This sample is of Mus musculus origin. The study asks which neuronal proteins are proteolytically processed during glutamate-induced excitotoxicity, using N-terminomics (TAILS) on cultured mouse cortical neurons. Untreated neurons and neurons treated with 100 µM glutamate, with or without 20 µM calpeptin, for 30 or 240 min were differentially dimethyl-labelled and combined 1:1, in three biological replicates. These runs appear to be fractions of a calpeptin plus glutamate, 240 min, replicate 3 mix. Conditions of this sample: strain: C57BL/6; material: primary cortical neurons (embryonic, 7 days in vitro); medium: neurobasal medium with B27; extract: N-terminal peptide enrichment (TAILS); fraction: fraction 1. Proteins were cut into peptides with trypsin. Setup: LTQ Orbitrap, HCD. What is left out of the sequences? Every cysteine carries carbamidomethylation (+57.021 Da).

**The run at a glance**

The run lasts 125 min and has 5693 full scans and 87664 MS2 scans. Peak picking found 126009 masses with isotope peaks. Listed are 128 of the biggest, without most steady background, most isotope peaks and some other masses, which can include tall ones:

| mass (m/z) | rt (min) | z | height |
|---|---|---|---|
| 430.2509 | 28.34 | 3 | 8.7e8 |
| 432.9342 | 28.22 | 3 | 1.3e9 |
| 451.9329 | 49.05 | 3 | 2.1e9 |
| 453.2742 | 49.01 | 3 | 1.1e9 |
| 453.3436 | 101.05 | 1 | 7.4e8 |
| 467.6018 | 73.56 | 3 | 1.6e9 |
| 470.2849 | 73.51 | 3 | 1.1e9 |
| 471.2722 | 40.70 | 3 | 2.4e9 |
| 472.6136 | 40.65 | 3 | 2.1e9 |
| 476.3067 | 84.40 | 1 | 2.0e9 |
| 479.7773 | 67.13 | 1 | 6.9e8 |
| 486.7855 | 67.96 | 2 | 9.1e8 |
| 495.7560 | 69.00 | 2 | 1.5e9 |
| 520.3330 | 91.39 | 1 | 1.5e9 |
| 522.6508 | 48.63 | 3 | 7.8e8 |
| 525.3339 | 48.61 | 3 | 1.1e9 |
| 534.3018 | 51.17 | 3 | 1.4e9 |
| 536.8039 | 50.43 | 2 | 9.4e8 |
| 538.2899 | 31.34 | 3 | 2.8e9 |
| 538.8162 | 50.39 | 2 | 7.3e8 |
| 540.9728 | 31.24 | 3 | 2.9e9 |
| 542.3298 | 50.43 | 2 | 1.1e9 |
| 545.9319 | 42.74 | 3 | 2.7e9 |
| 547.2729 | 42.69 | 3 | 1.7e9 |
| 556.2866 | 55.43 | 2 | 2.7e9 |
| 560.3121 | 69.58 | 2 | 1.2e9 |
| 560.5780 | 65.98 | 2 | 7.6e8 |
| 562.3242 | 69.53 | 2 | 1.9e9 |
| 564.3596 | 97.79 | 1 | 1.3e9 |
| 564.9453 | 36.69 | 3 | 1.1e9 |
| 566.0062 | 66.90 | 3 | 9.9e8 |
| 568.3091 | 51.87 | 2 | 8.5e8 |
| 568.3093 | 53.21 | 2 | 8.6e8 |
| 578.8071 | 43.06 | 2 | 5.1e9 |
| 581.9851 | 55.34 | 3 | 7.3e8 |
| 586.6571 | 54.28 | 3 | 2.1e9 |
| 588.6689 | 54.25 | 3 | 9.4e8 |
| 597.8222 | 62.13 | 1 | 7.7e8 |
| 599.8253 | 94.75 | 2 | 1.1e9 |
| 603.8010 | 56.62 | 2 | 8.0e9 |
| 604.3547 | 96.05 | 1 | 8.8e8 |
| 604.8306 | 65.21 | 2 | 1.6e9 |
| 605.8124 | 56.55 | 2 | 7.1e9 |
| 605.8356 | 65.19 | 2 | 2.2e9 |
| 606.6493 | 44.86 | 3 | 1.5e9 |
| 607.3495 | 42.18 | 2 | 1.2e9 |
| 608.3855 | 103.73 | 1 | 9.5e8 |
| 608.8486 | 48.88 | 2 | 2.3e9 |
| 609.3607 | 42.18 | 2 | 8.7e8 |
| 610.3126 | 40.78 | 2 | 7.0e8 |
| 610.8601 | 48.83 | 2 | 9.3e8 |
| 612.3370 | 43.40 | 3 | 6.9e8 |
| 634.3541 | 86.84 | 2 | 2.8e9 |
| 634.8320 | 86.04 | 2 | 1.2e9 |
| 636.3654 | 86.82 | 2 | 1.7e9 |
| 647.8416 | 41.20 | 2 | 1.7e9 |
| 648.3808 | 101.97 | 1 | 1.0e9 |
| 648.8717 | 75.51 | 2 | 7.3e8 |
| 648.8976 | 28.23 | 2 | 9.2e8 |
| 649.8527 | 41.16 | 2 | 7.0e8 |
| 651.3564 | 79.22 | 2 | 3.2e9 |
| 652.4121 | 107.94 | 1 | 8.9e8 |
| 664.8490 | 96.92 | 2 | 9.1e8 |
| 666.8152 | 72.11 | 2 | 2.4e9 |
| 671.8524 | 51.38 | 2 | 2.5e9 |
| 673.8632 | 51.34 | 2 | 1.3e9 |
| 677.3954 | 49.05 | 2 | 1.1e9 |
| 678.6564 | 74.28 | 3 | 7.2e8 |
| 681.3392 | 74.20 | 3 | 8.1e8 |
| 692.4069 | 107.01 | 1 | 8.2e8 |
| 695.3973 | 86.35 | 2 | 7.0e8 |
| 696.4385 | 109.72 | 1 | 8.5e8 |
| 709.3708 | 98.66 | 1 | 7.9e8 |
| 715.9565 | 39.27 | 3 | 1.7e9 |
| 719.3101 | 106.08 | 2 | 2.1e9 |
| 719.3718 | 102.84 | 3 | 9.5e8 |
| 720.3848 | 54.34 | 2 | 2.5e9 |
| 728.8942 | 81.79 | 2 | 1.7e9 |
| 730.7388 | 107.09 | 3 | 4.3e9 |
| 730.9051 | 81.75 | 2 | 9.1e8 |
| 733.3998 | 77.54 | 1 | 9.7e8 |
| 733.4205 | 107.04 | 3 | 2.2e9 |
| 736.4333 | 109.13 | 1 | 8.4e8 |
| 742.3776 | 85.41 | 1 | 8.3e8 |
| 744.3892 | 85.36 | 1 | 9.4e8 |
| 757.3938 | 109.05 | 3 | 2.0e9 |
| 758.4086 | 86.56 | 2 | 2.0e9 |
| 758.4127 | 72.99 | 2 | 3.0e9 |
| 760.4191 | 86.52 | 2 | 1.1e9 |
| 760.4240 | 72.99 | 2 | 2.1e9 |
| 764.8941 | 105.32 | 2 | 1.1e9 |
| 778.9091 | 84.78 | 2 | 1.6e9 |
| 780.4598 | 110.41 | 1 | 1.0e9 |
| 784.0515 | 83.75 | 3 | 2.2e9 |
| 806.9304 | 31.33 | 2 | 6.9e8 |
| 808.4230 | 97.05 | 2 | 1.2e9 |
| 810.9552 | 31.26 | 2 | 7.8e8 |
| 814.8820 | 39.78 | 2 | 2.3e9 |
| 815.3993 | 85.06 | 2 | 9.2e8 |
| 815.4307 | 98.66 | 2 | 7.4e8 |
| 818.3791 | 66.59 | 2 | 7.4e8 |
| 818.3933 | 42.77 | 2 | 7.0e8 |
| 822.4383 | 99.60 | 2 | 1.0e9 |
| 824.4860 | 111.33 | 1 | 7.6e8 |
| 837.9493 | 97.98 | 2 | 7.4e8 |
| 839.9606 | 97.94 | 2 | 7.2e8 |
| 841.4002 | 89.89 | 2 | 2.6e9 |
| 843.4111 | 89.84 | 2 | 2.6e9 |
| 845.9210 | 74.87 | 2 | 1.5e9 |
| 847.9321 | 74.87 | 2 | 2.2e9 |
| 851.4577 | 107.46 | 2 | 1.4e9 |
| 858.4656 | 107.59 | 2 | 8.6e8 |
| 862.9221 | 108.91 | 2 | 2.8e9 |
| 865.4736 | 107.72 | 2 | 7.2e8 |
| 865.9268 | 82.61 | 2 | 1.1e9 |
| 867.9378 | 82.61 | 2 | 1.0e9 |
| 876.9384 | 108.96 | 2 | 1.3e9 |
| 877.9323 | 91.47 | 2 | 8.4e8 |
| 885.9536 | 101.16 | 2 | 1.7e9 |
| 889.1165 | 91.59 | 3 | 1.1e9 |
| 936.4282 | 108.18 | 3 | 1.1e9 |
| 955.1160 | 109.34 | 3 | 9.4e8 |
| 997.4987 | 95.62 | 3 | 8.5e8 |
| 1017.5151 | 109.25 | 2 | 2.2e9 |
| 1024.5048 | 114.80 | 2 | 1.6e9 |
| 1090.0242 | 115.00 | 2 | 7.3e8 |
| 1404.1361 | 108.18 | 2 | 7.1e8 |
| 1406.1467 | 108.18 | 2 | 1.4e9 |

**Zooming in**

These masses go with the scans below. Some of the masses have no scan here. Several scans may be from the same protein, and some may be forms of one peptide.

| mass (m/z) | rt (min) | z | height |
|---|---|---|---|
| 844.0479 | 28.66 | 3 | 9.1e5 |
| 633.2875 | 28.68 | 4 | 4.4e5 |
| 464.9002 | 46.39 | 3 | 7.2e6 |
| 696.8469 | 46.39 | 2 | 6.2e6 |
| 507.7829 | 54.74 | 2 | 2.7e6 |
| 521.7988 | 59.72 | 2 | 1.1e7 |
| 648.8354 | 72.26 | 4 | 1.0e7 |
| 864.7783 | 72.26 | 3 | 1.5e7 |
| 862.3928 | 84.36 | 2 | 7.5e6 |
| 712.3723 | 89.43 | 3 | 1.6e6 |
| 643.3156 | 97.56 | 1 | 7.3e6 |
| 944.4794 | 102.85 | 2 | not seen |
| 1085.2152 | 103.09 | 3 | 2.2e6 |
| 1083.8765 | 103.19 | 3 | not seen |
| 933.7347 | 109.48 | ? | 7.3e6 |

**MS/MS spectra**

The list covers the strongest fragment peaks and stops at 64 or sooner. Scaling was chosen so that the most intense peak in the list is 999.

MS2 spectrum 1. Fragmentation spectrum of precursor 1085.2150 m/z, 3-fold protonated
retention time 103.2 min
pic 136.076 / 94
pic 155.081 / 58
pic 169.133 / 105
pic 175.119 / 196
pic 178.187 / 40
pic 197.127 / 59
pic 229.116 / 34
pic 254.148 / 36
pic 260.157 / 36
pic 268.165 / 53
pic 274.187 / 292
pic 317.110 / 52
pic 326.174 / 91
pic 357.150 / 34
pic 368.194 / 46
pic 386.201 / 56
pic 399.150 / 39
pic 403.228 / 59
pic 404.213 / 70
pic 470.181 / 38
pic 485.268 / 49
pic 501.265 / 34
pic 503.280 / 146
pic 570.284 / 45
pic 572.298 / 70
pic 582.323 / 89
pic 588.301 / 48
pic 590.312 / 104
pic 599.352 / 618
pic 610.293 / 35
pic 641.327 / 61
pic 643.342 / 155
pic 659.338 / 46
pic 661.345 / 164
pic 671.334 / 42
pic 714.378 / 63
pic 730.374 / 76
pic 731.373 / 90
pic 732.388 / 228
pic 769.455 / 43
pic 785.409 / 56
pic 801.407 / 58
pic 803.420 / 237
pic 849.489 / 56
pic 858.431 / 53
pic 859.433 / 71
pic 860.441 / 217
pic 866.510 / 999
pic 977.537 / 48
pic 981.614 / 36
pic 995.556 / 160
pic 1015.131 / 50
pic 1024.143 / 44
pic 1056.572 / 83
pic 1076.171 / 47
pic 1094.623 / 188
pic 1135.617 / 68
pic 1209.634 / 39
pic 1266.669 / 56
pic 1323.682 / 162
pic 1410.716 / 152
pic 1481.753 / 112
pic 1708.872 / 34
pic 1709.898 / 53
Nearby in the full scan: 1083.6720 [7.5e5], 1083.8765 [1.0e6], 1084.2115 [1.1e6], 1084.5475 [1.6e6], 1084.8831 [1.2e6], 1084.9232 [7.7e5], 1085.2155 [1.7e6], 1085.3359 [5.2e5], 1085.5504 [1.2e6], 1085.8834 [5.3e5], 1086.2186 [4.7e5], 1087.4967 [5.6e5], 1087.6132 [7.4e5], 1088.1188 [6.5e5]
First choice: [Dimethyl:2H(4)]-TQGSVSAAAGPVGGGGGAMGGLASGGDVEPGLPVEVR (tentative)
Source protein: FMR1 autosomal homolog 2 (Fxr2, A0A991EKZ2), if the peptide is right
What each peak is: 155.08 internal-GP | 169.13 internal-PV-CO | 175.12 y1 | 197.13 internal-PV | 229.12 internal-VE | 254.15 internal-GPV | 268.17 internal-PGL | 274.19 y2 | 317.11 internal-SGGD | 368.19 internal-PVGGG | 386.20 y3-NH3 | 403.23 y3 | 485.27 y4-NH3 | 582.32 y5-NH3 | 599.35 y5 | 732.39 y15-H2O(2+) | 769.46 y7 | 849.49 y8-NH3 | 866.51 y8 | 977.54 y9-H2O | 995.56 y9 | 1094.62 y10 | 1209.63 y11 | 1266.67 y12 | 1323.68 y13 | 1410.72 y14 | 1481.75 y15 | 1708.87 y18

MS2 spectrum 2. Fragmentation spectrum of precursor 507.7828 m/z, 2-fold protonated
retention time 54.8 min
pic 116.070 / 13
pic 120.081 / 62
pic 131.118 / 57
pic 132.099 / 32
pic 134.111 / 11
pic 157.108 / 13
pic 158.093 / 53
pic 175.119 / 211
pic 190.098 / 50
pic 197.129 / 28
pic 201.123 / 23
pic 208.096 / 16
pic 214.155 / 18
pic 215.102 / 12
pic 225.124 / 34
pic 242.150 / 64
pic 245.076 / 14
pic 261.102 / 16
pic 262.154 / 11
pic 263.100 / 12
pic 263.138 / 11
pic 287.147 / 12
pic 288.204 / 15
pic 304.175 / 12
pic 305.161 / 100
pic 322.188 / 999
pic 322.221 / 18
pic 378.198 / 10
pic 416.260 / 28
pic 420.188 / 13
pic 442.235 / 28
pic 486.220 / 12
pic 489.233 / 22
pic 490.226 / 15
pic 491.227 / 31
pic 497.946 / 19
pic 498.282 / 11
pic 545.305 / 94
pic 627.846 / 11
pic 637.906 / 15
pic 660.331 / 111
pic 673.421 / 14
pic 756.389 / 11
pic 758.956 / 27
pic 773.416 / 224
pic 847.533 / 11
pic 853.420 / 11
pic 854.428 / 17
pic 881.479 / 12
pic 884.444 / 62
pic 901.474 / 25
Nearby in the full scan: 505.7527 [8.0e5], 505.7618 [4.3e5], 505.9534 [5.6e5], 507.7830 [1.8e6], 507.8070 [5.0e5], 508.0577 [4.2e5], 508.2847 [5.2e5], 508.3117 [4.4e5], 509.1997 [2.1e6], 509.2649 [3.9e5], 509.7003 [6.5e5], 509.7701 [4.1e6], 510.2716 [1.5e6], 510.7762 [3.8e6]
First choice: LQIDEQLR (confident)
Source protein: FMR1 autosomal homolog 2 (Fxr2, A0A991EKZ2) (or a close relative)
What each peak is: 157.11 y1-H2O | 158.09 y1-NH3 | 175.12 y1 | 214.16 a2 | 225.12 b2-NH3 | 242.15 b2 | 288.20 y2 | 416.26 y3 | 442.24 y7-H2O(2+) | 486.22 internal-QIDE | 545.31 y4 | 660.33 y5 | 756.39 y6-NH3 | 773.42 y6 | 884.44 y7-NH3 | 901.47 y7

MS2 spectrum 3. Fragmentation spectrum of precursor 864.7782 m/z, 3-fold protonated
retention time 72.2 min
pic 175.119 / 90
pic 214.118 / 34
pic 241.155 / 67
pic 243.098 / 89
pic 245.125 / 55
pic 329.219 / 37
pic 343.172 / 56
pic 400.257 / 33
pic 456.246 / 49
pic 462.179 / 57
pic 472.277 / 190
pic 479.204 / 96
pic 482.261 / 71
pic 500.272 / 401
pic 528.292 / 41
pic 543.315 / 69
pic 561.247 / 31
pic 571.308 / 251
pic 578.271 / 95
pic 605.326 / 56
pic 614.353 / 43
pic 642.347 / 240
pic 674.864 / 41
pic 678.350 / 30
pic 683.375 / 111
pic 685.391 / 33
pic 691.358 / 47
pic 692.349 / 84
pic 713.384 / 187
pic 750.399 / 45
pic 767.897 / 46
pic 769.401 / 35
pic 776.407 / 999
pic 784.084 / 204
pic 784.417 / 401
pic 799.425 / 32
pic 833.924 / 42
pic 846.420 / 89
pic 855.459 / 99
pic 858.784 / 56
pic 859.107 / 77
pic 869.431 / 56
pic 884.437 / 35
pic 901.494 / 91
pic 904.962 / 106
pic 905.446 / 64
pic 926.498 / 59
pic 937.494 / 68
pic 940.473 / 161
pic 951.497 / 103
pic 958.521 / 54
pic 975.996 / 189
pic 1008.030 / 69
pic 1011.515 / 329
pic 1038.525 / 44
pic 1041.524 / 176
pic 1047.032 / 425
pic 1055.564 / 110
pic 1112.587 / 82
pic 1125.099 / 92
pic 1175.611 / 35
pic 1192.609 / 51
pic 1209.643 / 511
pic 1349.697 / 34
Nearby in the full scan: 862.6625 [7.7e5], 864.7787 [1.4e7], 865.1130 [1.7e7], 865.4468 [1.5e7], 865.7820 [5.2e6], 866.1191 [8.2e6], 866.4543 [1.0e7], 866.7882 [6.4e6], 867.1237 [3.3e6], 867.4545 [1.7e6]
First choice: no peptide assigned

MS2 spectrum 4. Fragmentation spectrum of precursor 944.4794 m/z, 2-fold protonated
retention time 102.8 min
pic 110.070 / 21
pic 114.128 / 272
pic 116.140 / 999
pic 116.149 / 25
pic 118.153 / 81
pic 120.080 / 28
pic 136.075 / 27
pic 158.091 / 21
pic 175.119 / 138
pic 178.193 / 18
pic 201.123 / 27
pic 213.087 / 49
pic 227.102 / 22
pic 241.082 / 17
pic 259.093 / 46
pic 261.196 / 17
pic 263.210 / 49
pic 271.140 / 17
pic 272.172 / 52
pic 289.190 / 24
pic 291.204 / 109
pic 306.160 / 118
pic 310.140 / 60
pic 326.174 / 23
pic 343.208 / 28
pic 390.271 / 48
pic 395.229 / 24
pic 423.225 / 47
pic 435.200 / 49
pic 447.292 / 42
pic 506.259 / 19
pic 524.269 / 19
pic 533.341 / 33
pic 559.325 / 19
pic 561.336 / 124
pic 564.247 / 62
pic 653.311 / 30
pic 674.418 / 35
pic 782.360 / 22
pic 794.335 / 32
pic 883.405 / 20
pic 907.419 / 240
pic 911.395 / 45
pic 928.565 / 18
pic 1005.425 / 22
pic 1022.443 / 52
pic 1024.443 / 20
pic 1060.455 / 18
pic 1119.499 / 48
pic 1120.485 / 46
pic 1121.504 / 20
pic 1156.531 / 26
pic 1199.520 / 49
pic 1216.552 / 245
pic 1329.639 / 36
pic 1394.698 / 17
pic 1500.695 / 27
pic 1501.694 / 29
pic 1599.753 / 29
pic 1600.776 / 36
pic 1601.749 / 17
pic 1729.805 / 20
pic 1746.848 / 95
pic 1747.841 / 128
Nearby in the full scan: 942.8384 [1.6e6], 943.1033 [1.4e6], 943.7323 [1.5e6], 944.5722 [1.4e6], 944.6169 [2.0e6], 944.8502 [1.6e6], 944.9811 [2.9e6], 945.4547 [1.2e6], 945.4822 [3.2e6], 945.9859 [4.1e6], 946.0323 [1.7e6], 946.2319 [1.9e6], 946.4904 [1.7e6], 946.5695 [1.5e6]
First choice: [Dimethyl]-LFVGNLPPDITEEEMR (fairly confident)
Source protein: Non-POU domain-containing octamer-binding protein (Nono, Q99K48)
What each peak is: 114.13 a1 | 120.08 imm F | 158.09 y1-NH3 | 175.12 y1 | 261.20 a2 | 271.14 internal-VGN | 289.19 b2 | 306.16 y2 | 310.14 internal-PPD | 326.17 internal-PDI | 423.23 internal-LPPD | 435.20 y3 | 524.27 internal-PPDIT | 559.33 b5 | 564.25 y4 | 653.31 internal-PPDITE | 794.34 y6 | 907.42 y7 | 1005.43 y8-NH3 | 1022.44 y8 | 1119.50 y9 | 1199.52 y10-NH3 | 1216.55 y10 | 1329.64 y11 | 1500.70 y13 | 1501.69 y13 13C | 1599.75 y14 | 1729.81 y15-NH3 | 1746.85 y15 | 1747.84 y15 13C

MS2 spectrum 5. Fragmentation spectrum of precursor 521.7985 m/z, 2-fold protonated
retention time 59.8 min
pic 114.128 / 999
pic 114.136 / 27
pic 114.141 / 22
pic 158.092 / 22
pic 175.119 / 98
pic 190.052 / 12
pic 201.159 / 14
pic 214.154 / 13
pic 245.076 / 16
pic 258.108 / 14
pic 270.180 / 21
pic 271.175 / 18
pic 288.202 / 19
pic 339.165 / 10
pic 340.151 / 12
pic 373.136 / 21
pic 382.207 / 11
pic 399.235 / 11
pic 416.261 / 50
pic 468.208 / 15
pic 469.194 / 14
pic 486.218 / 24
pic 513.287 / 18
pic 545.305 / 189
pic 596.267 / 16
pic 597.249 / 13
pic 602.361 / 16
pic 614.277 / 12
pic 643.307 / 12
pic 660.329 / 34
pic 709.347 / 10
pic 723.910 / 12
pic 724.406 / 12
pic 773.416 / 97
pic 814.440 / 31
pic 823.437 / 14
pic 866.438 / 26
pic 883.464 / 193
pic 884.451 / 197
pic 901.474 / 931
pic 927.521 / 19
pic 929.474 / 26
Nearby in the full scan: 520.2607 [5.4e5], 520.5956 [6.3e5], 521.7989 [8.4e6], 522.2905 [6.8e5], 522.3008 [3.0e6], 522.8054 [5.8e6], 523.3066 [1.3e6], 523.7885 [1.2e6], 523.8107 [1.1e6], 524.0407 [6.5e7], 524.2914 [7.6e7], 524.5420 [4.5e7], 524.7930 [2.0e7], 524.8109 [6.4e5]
Relative to scan 2, this peptide measures about 28.03 Da heavier. Recurring here: that scan's y1, y2, y3, y4, y5, y6 and y7. Shifted by that mass: that scan's b2 to 270.18.
First choice: [Dimethyl]-LQIDEQLR (fairly confident)
Source protein: FMR1 autosomal homolog 2 (Fxr2, A0A991EKZ2) (or a close relative)
What each peak is: 114.13 a1 | 158.09 y1-NH3 | 175.12 y1 | 245.08 internal-DE | 258.11 internal-EQ | 270.18 b2 | 271.18 y2-NH3 | 288.20 y2 | 373.14 internal-DEQ | 399.24 y3-NH3 | 416.26 y3 | 486.22 internal-QIDE | 513.29 precursor-NH3(2+) | 545.31 y4 | 643.31 y5-NH3 | 660.33 y5 | 773.42 y6 | 883.46 y7-H2O | 884.45 y7-NH3 | 901.47 y7

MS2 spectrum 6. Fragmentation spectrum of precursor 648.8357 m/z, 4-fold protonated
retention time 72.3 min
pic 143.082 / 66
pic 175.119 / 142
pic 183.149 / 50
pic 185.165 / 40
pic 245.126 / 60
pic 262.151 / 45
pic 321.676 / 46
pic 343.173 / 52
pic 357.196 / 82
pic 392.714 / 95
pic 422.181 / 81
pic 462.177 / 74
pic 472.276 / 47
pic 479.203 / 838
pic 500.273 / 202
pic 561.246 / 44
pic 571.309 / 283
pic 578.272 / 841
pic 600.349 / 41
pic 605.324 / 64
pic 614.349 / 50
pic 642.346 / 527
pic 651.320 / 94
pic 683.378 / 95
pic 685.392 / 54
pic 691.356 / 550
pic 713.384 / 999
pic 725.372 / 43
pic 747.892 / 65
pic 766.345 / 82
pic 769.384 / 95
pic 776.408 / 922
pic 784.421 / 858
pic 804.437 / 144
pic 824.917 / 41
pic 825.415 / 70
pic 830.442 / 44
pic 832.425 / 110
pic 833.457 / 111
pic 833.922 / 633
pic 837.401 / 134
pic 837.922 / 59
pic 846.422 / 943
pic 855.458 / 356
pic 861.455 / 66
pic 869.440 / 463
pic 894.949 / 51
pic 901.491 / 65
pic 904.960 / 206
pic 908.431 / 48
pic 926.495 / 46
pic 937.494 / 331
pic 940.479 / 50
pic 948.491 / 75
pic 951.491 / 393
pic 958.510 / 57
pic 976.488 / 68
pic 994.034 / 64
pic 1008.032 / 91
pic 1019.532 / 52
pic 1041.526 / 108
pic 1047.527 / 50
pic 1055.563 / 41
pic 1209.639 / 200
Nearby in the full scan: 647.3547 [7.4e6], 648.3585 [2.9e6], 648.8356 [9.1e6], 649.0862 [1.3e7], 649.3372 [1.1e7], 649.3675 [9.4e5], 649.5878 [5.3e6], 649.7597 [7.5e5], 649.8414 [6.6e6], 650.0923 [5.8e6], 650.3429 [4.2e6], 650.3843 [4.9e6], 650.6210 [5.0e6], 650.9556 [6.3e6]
First choice: unassigned

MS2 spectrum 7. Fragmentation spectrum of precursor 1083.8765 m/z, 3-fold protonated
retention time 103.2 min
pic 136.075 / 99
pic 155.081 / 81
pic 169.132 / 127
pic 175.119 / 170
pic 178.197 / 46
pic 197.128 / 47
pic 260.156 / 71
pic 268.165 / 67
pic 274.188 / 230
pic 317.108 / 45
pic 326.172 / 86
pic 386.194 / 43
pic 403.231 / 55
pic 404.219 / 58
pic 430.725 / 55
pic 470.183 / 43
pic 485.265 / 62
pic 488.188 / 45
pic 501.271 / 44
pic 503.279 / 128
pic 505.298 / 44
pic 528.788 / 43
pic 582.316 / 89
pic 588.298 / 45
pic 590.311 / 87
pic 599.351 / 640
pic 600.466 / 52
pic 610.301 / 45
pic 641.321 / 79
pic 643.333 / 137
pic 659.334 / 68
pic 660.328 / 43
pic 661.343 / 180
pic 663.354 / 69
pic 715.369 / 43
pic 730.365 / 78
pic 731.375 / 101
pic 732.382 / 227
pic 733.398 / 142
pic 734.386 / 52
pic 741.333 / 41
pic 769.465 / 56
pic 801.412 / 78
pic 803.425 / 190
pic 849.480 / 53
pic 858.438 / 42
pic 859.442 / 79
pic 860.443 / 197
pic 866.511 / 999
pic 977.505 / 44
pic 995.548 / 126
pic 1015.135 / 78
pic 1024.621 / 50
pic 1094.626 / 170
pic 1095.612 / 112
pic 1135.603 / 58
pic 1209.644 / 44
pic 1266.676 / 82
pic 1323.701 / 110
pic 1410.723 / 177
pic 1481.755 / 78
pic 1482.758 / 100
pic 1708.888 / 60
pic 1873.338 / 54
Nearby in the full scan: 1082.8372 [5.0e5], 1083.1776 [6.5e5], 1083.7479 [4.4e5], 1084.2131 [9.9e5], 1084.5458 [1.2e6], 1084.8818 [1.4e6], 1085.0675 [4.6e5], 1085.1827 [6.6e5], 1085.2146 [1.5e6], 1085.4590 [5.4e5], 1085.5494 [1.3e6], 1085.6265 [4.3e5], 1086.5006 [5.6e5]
First choice: [Dimethyl]-TQGSVSAAAGPVGGGGGAMGGLASGGDVEPGLPVEVR (fairly confident)
Source protein: FMR1 autosomal homolog 2 (Fxr2, A0A991EKZ2)
What each peak is: 155.08 internal-GP | 169.13 internal-PV-CO | 175.12 y1 | 197.13 internal-PV | 268.17 internal-PGL | 274.19 y2 | 317.11 internal-SGGD | 326.17 internal-VEP | 403.23 y3 | 485.27 y4-NH3 | 501.27 b5 | 582.32 y5-NH3 | 588.30 b6 | 599.35 y5 | 641.32 b7-H2O | 659.33 b7 | 730.37 b8 | 732.38 y15-H2O(2+) | 769.47 y7 | 801.41 b9 | 849.48 y8-NH3 | 858.44 b10 | 866.51 y8 | 995.55 y9 | 1094.63 y10 | 1209.64 y11 | 1266.68 y12 | 1323.70 y13 | 1410.72 b18 | 1481.76 y15 | 1482.76 y15 13C | 1708.89 y18

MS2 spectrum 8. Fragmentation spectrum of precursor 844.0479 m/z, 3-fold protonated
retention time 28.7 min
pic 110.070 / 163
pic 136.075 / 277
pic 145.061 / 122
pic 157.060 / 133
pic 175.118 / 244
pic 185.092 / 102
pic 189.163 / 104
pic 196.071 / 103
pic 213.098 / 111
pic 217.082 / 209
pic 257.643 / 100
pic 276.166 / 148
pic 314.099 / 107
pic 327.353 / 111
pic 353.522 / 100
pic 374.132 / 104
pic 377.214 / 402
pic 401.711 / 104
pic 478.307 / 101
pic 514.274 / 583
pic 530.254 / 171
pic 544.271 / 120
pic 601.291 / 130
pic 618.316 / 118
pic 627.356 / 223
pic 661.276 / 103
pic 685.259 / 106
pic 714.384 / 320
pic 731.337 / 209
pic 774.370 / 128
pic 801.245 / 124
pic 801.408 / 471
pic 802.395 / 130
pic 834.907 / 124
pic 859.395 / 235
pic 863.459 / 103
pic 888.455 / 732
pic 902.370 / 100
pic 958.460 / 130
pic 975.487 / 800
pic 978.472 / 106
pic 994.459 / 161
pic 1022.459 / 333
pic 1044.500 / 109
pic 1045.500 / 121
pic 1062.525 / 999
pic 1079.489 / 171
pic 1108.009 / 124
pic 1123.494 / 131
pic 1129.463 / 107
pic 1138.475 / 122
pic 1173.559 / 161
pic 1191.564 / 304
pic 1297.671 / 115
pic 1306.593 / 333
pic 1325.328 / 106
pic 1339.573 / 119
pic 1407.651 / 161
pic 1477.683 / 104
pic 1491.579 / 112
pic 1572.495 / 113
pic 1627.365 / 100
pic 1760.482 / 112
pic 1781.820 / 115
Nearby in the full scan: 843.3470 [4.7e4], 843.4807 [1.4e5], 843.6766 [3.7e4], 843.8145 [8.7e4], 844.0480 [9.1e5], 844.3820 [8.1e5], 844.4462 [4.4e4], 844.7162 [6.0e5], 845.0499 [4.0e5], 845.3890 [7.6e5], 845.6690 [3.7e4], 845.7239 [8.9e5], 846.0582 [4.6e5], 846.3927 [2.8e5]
First choice: GGSGGGSDK[Dimethyl]AGYTTDESSSSSLHTTR (fairly confident)
Source protein: FMR1 autosomal homolog 2 (Fxr2, A0A991EKZ2)
What each peak is: 110.07 imm H | 136.08 imm Y | 145.06 internal-GS | 175.12 y1 | 217.08 internal-TD | 257.64 y4(2+) | 276.17 y2 | 377.21 y3 | 514.27 y4 | 627.36 y5 | 661.28 b15-H2O(2+) | 714.38 y6 | 731.34 b9 | 801.41 y7 | 859.40 b11 | 888.46 y8 | 958.46 y9-NH3 | 975.49 y9 | 978.47 y18(2+) | 994.46 a12 | 1022.46 b12 | 1044.50 y10-H2O | 1045.50 y10-NH3 | 1062.53 y10 | 1079.49 y20(2+) | 1108.01 y21(2+) | 1123.49 b13 | 1173.56 y11-H2O | 1191.56 y11 | 1306.59 y12 | 1339.57 b15 | 1407.65 y13 | 1781.82 y17-H2O

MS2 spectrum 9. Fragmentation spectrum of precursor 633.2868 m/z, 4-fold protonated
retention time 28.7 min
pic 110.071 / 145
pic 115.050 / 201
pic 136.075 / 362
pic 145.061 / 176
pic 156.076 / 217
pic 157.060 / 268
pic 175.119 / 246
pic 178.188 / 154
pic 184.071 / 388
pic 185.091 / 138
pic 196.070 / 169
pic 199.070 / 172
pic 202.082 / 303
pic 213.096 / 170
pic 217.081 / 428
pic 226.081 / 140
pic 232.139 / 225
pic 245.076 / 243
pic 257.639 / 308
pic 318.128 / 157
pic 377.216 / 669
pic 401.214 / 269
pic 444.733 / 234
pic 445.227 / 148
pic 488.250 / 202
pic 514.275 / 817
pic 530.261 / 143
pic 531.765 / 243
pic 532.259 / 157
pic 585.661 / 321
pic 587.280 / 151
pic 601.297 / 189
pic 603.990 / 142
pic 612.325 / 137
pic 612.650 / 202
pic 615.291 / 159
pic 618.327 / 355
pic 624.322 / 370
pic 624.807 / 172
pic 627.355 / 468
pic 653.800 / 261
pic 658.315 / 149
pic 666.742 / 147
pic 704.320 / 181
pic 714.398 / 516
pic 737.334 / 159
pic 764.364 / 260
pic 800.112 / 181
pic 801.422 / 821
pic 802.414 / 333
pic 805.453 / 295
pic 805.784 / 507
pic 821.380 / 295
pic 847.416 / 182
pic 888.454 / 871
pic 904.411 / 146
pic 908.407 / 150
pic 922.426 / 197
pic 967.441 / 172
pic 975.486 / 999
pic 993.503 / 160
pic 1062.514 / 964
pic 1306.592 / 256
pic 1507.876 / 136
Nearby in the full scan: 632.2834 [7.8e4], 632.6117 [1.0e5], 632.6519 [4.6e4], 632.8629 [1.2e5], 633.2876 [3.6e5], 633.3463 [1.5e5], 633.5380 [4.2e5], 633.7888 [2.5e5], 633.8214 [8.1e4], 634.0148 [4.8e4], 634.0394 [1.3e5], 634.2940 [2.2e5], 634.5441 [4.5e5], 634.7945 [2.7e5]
First choice: unknown

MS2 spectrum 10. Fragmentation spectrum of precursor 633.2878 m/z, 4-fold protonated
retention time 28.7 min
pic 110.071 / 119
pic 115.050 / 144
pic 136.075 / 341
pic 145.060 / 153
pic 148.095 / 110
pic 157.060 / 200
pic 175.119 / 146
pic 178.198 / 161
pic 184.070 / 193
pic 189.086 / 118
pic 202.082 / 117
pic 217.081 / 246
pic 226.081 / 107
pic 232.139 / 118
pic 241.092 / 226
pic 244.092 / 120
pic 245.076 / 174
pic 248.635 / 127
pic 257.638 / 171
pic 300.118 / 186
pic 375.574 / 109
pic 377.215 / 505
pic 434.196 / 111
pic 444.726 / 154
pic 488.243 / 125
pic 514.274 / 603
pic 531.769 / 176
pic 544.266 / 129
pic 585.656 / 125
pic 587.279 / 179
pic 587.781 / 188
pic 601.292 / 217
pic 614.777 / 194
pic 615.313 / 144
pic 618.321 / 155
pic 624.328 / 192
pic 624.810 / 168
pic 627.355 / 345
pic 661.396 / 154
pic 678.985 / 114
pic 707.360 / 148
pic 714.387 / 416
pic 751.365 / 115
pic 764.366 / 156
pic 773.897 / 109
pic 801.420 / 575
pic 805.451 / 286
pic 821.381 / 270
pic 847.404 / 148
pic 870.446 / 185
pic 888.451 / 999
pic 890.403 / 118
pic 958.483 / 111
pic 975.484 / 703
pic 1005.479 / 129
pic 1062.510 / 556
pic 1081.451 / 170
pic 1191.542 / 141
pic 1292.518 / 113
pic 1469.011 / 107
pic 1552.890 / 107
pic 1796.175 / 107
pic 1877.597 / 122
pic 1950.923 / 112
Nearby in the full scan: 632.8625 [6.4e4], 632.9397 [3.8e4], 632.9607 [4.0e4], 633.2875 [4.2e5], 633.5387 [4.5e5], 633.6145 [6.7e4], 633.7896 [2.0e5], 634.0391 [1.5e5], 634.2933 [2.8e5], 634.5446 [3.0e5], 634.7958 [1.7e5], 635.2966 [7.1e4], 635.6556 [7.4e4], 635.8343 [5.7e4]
First choice: unidentified

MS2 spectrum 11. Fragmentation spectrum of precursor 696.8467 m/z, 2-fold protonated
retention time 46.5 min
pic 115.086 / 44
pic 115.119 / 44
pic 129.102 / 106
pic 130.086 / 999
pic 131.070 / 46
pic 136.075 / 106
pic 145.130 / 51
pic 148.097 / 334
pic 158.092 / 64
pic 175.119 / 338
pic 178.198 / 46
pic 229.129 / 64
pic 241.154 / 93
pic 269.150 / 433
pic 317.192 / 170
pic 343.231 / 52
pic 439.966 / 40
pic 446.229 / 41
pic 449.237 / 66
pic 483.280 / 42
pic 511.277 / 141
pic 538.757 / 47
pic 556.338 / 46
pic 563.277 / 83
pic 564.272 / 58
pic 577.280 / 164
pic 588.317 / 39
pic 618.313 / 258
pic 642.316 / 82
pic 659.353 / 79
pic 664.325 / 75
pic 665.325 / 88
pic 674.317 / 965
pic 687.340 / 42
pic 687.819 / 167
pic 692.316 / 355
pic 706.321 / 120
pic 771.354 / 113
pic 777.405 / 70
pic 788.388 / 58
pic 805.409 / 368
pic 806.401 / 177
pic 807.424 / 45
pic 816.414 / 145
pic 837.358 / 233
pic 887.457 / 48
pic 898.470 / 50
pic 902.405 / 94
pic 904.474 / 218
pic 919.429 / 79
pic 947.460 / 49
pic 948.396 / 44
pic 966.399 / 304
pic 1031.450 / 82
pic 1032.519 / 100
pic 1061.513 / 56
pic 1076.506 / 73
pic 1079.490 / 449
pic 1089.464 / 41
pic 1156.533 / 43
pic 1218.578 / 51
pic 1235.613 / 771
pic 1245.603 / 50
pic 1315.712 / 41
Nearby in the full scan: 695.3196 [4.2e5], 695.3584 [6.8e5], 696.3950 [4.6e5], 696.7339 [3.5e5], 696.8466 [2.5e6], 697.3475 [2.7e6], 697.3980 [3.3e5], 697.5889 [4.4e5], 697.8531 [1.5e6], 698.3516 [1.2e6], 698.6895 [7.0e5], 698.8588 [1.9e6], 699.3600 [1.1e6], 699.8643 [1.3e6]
First choice: [Dimethyl]-EK[Dimethyl]LEMEMEAAR (fairly confident)
Source protein: Non-POU domain-containing octamer-binding protein (Nono, Q99K48)
What each peak is: 130.09 a1 | 158.09 y1-NH3 | 175.12 y1 | 229.13 y2-NH3 | 317.19 y3 | 446.23 y4 | 538.76 b8(2+) | 556.34 b4 | 577.28 y5 | 618.31 y10(2+) | 706.32 y6 | 816.41 b6 | 837.36 y7 | 947.46 b7 | 948.40 y8-H2O | 966.40 y8 | 1076.51 b8 | 1079.49 y9 | 1218.58 b10 | 1235.61 y10

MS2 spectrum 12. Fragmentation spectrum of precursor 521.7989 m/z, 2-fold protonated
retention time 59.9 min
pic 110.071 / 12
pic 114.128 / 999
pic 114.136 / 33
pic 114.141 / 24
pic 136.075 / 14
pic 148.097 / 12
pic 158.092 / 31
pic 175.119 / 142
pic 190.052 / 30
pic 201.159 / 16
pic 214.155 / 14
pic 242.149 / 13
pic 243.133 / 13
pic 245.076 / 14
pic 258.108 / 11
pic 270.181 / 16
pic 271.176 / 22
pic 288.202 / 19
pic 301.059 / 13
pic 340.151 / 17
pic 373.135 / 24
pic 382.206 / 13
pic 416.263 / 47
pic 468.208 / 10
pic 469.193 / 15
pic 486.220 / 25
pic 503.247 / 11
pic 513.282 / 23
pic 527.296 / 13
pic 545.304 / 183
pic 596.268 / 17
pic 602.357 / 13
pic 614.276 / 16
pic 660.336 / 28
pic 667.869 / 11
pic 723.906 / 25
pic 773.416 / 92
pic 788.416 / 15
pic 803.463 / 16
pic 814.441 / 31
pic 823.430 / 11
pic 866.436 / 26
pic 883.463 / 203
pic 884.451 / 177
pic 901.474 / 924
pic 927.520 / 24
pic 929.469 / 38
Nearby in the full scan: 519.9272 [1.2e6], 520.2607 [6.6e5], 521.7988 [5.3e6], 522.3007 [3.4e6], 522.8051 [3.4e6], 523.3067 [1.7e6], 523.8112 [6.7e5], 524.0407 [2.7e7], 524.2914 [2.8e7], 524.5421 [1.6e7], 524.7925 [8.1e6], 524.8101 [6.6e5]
The same precursor as scan 5 and at about the same time. Shared peaks include that scan's b2, y1, y2, y3, y4, y5, y6 and y7.
First choice: [Dimethyl]-LQIDEQLR (fairly confident)
Source protein: FMR1 autosomal homolog 2 (Fxr2, A0A991EKZ2) (or a close relative)
What each peak is: 114.13 a1 | 158.09 y1-NH3 | 175.12 y1 | 214.16 internal-QI-CO | 242.15 internal-QI | 245.08 internal-DE | 258.11 internal-EQ | 270.18 b2 | 271.18 y2-NH3 | 288.20 y2 | 373.14 internal-DEQ | 416.26 y3 | 486.22 internal-QIDE | 513.28 precursor-NH3(2+) | 527.30 y4-H2O | 545.30 y4 | 660.34 y5 | 773.42 y6 | 883.46 y7-H2O | 884.45 y7-NH3 | 901.47 y7

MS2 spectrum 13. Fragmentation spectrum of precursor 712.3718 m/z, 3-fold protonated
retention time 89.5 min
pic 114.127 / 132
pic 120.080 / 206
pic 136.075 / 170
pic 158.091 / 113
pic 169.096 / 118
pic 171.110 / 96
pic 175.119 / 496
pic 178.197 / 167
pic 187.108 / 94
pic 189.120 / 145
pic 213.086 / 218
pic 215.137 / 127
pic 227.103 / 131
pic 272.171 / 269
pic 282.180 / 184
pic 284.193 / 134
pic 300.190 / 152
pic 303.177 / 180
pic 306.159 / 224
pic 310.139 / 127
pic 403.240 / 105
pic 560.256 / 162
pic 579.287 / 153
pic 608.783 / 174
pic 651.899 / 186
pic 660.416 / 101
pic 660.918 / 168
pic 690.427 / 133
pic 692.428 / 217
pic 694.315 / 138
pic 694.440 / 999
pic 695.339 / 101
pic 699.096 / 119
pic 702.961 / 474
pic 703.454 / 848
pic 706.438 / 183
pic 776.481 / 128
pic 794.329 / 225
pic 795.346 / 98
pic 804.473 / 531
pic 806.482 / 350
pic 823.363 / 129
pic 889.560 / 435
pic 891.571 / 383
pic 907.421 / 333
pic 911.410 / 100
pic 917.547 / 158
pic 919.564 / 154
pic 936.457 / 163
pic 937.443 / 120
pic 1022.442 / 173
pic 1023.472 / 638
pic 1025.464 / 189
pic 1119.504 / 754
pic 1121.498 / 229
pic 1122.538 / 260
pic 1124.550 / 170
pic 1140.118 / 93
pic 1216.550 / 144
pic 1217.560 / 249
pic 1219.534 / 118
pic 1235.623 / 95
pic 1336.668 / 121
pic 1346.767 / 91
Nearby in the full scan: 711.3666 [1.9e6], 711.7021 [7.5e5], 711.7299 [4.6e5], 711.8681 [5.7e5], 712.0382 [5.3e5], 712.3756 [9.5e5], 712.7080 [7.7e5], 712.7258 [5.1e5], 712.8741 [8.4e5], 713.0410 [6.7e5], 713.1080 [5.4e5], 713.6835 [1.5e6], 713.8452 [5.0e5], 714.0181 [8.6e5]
Against scan 4, this peptide measures about 247.15 Da heavier. Shared peaks include that scan's y1, y2, y6, y7, y8, y9 and y10. Moved by the same mass: scan 4's b5 to 806.48 (b7 here).
First choice: [Dimethyl:2H(4)]-SRLFVGNLPPDITEEEMR (fairly confident)
Source protein: Non-POU domain-containing octamer-binding protein (Nono, Q99K48)
What each peak is: 120.08 imm F | 158.09 y1-NH3 | 175.12 y1 | 306.16 y2 | 310.14 internal-PPD | 560.26 y9(2+) | 608.78 y10(2+) | 692.43 b6 | 794.33 y6 | 806.48 b7 | 891.57 a8 | 907.42 y7 | 919.56 b8 | 1022.44 y8 | 1119.50 y9 | 1216.55 y10

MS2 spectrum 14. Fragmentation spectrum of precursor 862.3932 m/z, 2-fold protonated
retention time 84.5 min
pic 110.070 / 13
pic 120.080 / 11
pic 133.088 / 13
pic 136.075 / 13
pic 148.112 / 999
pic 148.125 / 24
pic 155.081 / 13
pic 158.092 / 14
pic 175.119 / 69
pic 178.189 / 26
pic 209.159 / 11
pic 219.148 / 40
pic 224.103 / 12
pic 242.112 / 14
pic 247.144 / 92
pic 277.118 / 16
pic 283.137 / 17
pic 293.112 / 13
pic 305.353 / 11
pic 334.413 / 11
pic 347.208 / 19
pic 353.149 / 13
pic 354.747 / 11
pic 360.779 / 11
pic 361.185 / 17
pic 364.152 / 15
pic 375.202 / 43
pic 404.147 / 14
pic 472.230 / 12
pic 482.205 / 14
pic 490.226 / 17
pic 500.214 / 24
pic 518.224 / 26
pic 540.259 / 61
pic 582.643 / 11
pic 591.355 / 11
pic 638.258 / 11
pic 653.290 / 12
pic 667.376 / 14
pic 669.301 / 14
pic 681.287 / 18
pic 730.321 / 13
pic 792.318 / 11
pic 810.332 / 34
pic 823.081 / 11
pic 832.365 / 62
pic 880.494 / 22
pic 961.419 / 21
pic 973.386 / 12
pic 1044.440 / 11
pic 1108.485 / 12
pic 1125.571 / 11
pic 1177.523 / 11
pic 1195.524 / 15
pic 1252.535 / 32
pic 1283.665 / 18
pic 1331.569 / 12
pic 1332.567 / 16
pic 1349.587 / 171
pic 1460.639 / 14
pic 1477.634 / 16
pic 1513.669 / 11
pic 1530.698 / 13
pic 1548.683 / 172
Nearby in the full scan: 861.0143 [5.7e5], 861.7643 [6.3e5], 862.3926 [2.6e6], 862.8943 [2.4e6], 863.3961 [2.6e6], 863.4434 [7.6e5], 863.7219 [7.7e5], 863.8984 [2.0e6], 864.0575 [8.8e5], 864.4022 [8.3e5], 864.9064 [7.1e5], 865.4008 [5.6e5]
First choice: [Dimethyl]-FAQPGSFEYEYAMR (fairly confident)
Source protein: Non-POU domain-containing octamer-binding protein (Nono, Q99K48)
What each peak is: 120.08 imm F | 136.08 imm Y | 148.11 a1 | 155.08 internal-PG | 158.09 y1-NH3 | 175.12 y1 | 219.15 a2 | 224.10 internal-PGS-H2O | 242.11 internal-PGS | 247.14 b2 | 277.12 internal-FE | 293.11 internal-EY | 347.21 a3 | 364.15 internal-SFE | 375.20 b3 | 518.22 internal-PGSFE | 540.26 y4 | 669.30 y5 | 681.29 internal-PGSFEY | 730.32 y12-H2O(2+) | 832.37 y6 | 961.42 y7 | 1108.49 y8 | 1195.52 y9 | 1252.54 y10 | 1331.57 y11-H2O | 1332.57 y11-NH3 | 1349.59 y11 | 1460.64 y12-NH3 | 1477.63 y12 | 1530.70 y13-H2O | 1548.68 y13

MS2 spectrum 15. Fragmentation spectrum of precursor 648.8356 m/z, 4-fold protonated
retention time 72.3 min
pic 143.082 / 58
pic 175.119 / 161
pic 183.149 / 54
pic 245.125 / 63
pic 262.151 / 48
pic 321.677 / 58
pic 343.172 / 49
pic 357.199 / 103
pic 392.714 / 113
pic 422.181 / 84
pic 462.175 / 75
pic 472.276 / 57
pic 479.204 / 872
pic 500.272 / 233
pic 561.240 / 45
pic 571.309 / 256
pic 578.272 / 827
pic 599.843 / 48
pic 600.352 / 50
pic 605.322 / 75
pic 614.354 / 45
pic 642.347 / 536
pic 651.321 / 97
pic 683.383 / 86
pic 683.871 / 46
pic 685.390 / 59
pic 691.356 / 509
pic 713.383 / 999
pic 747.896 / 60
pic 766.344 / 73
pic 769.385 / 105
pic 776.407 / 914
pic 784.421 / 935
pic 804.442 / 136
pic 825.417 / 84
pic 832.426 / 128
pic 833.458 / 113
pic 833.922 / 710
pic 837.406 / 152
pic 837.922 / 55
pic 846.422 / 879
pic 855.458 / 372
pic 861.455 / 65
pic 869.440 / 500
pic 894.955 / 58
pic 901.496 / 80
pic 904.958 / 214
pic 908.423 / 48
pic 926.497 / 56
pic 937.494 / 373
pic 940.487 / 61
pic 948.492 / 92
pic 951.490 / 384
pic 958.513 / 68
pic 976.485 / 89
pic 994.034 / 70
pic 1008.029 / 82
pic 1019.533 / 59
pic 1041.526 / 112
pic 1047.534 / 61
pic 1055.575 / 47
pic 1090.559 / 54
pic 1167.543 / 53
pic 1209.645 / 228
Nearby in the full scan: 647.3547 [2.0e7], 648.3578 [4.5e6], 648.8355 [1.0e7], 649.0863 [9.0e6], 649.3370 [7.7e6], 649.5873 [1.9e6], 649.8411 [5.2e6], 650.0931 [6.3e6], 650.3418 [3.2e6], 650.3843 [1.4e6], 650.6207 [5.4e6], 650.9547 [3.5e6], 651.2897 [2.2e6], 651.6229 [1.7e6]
First choice: not identified

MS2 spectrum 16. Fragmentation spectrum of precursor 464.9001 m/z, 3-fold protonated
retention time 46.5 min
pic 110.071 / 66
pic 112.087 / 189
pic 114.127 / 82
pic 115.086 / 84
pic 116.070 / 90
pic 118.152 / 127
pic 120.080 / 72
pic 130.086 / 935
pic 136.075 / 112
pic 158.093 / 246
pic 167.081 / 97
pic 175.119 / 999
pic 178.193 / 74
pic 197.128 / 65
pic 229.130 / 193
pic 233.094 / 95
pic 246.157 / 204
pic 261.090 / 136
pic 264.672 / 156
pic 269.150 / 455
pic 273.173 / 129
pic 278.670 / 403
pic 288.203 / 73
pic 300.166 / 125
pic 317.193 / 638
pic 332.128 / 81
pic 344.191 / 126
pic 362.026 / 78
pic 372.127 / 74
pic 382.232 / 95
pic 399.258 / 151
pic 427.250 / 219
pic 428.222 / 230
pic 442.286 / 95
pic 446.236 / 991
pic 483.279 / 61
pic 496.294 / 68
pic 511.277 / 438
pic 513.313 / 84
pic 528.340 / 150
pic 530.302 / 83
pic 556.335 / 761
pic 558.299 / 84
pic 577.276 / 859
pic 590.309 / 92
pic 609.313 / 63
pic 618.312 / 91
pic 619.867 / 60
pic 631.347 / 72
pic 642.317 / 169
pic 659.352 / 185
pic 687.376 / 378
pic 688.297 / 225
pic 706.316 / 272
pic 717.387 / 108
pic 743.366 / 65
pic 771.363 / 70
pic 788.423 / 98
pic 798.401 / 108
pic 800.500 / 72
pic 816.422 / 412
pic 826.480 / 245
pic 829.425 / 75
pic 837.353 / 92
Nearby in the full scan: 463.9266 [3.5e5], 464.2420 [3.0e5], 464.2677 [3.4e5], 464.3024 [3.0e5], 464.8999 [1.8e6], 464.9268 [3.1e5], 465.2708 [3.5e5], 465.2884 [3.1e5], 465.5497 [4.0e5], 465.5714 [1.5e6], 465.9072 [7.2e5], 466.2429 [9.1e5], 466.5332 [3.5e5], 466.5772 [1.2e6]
The same neutral mass as scan 11, in a different charge state and at about the same time. The peaks in common include that scan's b6, y1, y3, y4, y5, y6, y7 and y10(2+).
First choice: [Dimethyl]-EK[Dimethyl]LEMEMEAAR (fairly confident)
Source protein: Non-POU domain-containing octamer-binding protein (Nono, Q99K48)
What each peak is: 112.09 imm R-NH3 | 130.09 a1 | 158.09 y1-NH3 | 175.12 y1 | 229.13 y2-NH3 | 233.09 internal-EM-CO | 246.16 y2 | 261.09 internal-EM | 278.67 b4(2+) | 300.17 y3-NH3 | 317.19 y3 | 332.13 internal-MEA | 344.19 b5(2+) | 399.26 internal-K[Dimethyl]LE | 428.22 y4-H2O | 446.24 y4 | 528.34 a4 | 530.30 internal-K[Dimethyl]LEM | 556.34 b4 | 577.28 y5 | 609.31 y10-H2O(2+) | 618.31 y10(2+) | 687.38 b5 | 706.32 y6 | 788.42 a6 | 798.40 b6-H2O | 816.42 b6 | 837.35 y7

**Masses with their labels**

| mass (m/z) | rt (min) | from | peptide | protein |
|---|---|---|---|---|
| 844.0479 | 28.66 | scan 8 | GGSGGGSDK[Dimethyl]AGYTTDESSSSSLHTTR | Fxr2 |
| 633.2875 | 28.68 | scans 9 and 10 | unassigned | - |
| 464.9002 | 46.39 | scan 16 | [Dimethyl]-EK[Dimethyl]LEMEMEAAR | Nono |
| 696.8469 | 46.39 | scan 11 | [Dimethyl]-EK[Dimethyl]LEMEMEAAR | Nono |
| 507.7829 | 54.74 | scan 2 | LQIDEQLR | Fxr2 (or a close relative) |
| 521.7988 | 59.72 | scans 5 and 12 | [Dimethyl]-LQIDEQLR | Fxr2 (or a close relative) |
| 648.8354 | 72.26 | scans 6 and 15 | unassigned | - |
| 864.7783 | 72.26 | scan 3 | unassigned | - |
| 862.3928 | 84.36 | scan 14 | [Dimethyl]-FAQPGSFEYEYAMR | Nono |
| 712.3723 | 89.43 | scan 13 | [Dimethyl:2H(4)]-SRLFVGNLPPDITEEEMR | Nono |
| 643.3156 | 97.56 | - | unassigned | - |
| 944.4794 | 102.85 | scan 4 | [Dimethyl]-LFVGNLPPDITEEEMR | Nono |
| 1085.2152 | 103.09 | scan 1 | [Dimethyl:2H(4)]-TQGSVSAAAGPVGGGGGAMGGLASGGDVEPGLPVEVR (only a guess) | Fxr2, if the peptide is right |
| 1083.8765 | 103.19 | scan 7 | [Dimethyl]-TQGSVSAAAGPVGGGGGAMGGLASGGDVEPGLPVEVR | Fxr2 |
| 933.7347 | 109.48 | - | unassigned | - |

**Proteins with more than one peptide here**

- Scans 2, 5, 7, 8 and 12: 3 peptides of FMR1 autosomal homolog 2 (Fxr2, A0A991EKZ2). These scans cover residues 58-94, 454-461 and 475-500 of its 749 residues. 1 of the peptides could also come from a close relative. Scan 1 may belong here too.
- Scans 4, 11, 13, 14 and 16: 4 peptides of Non-POU domain-containing octamer-binding protein (Nono, Q99K48). These scans cover residues 76-93, 259-272 and 296-306 of its 473 residues.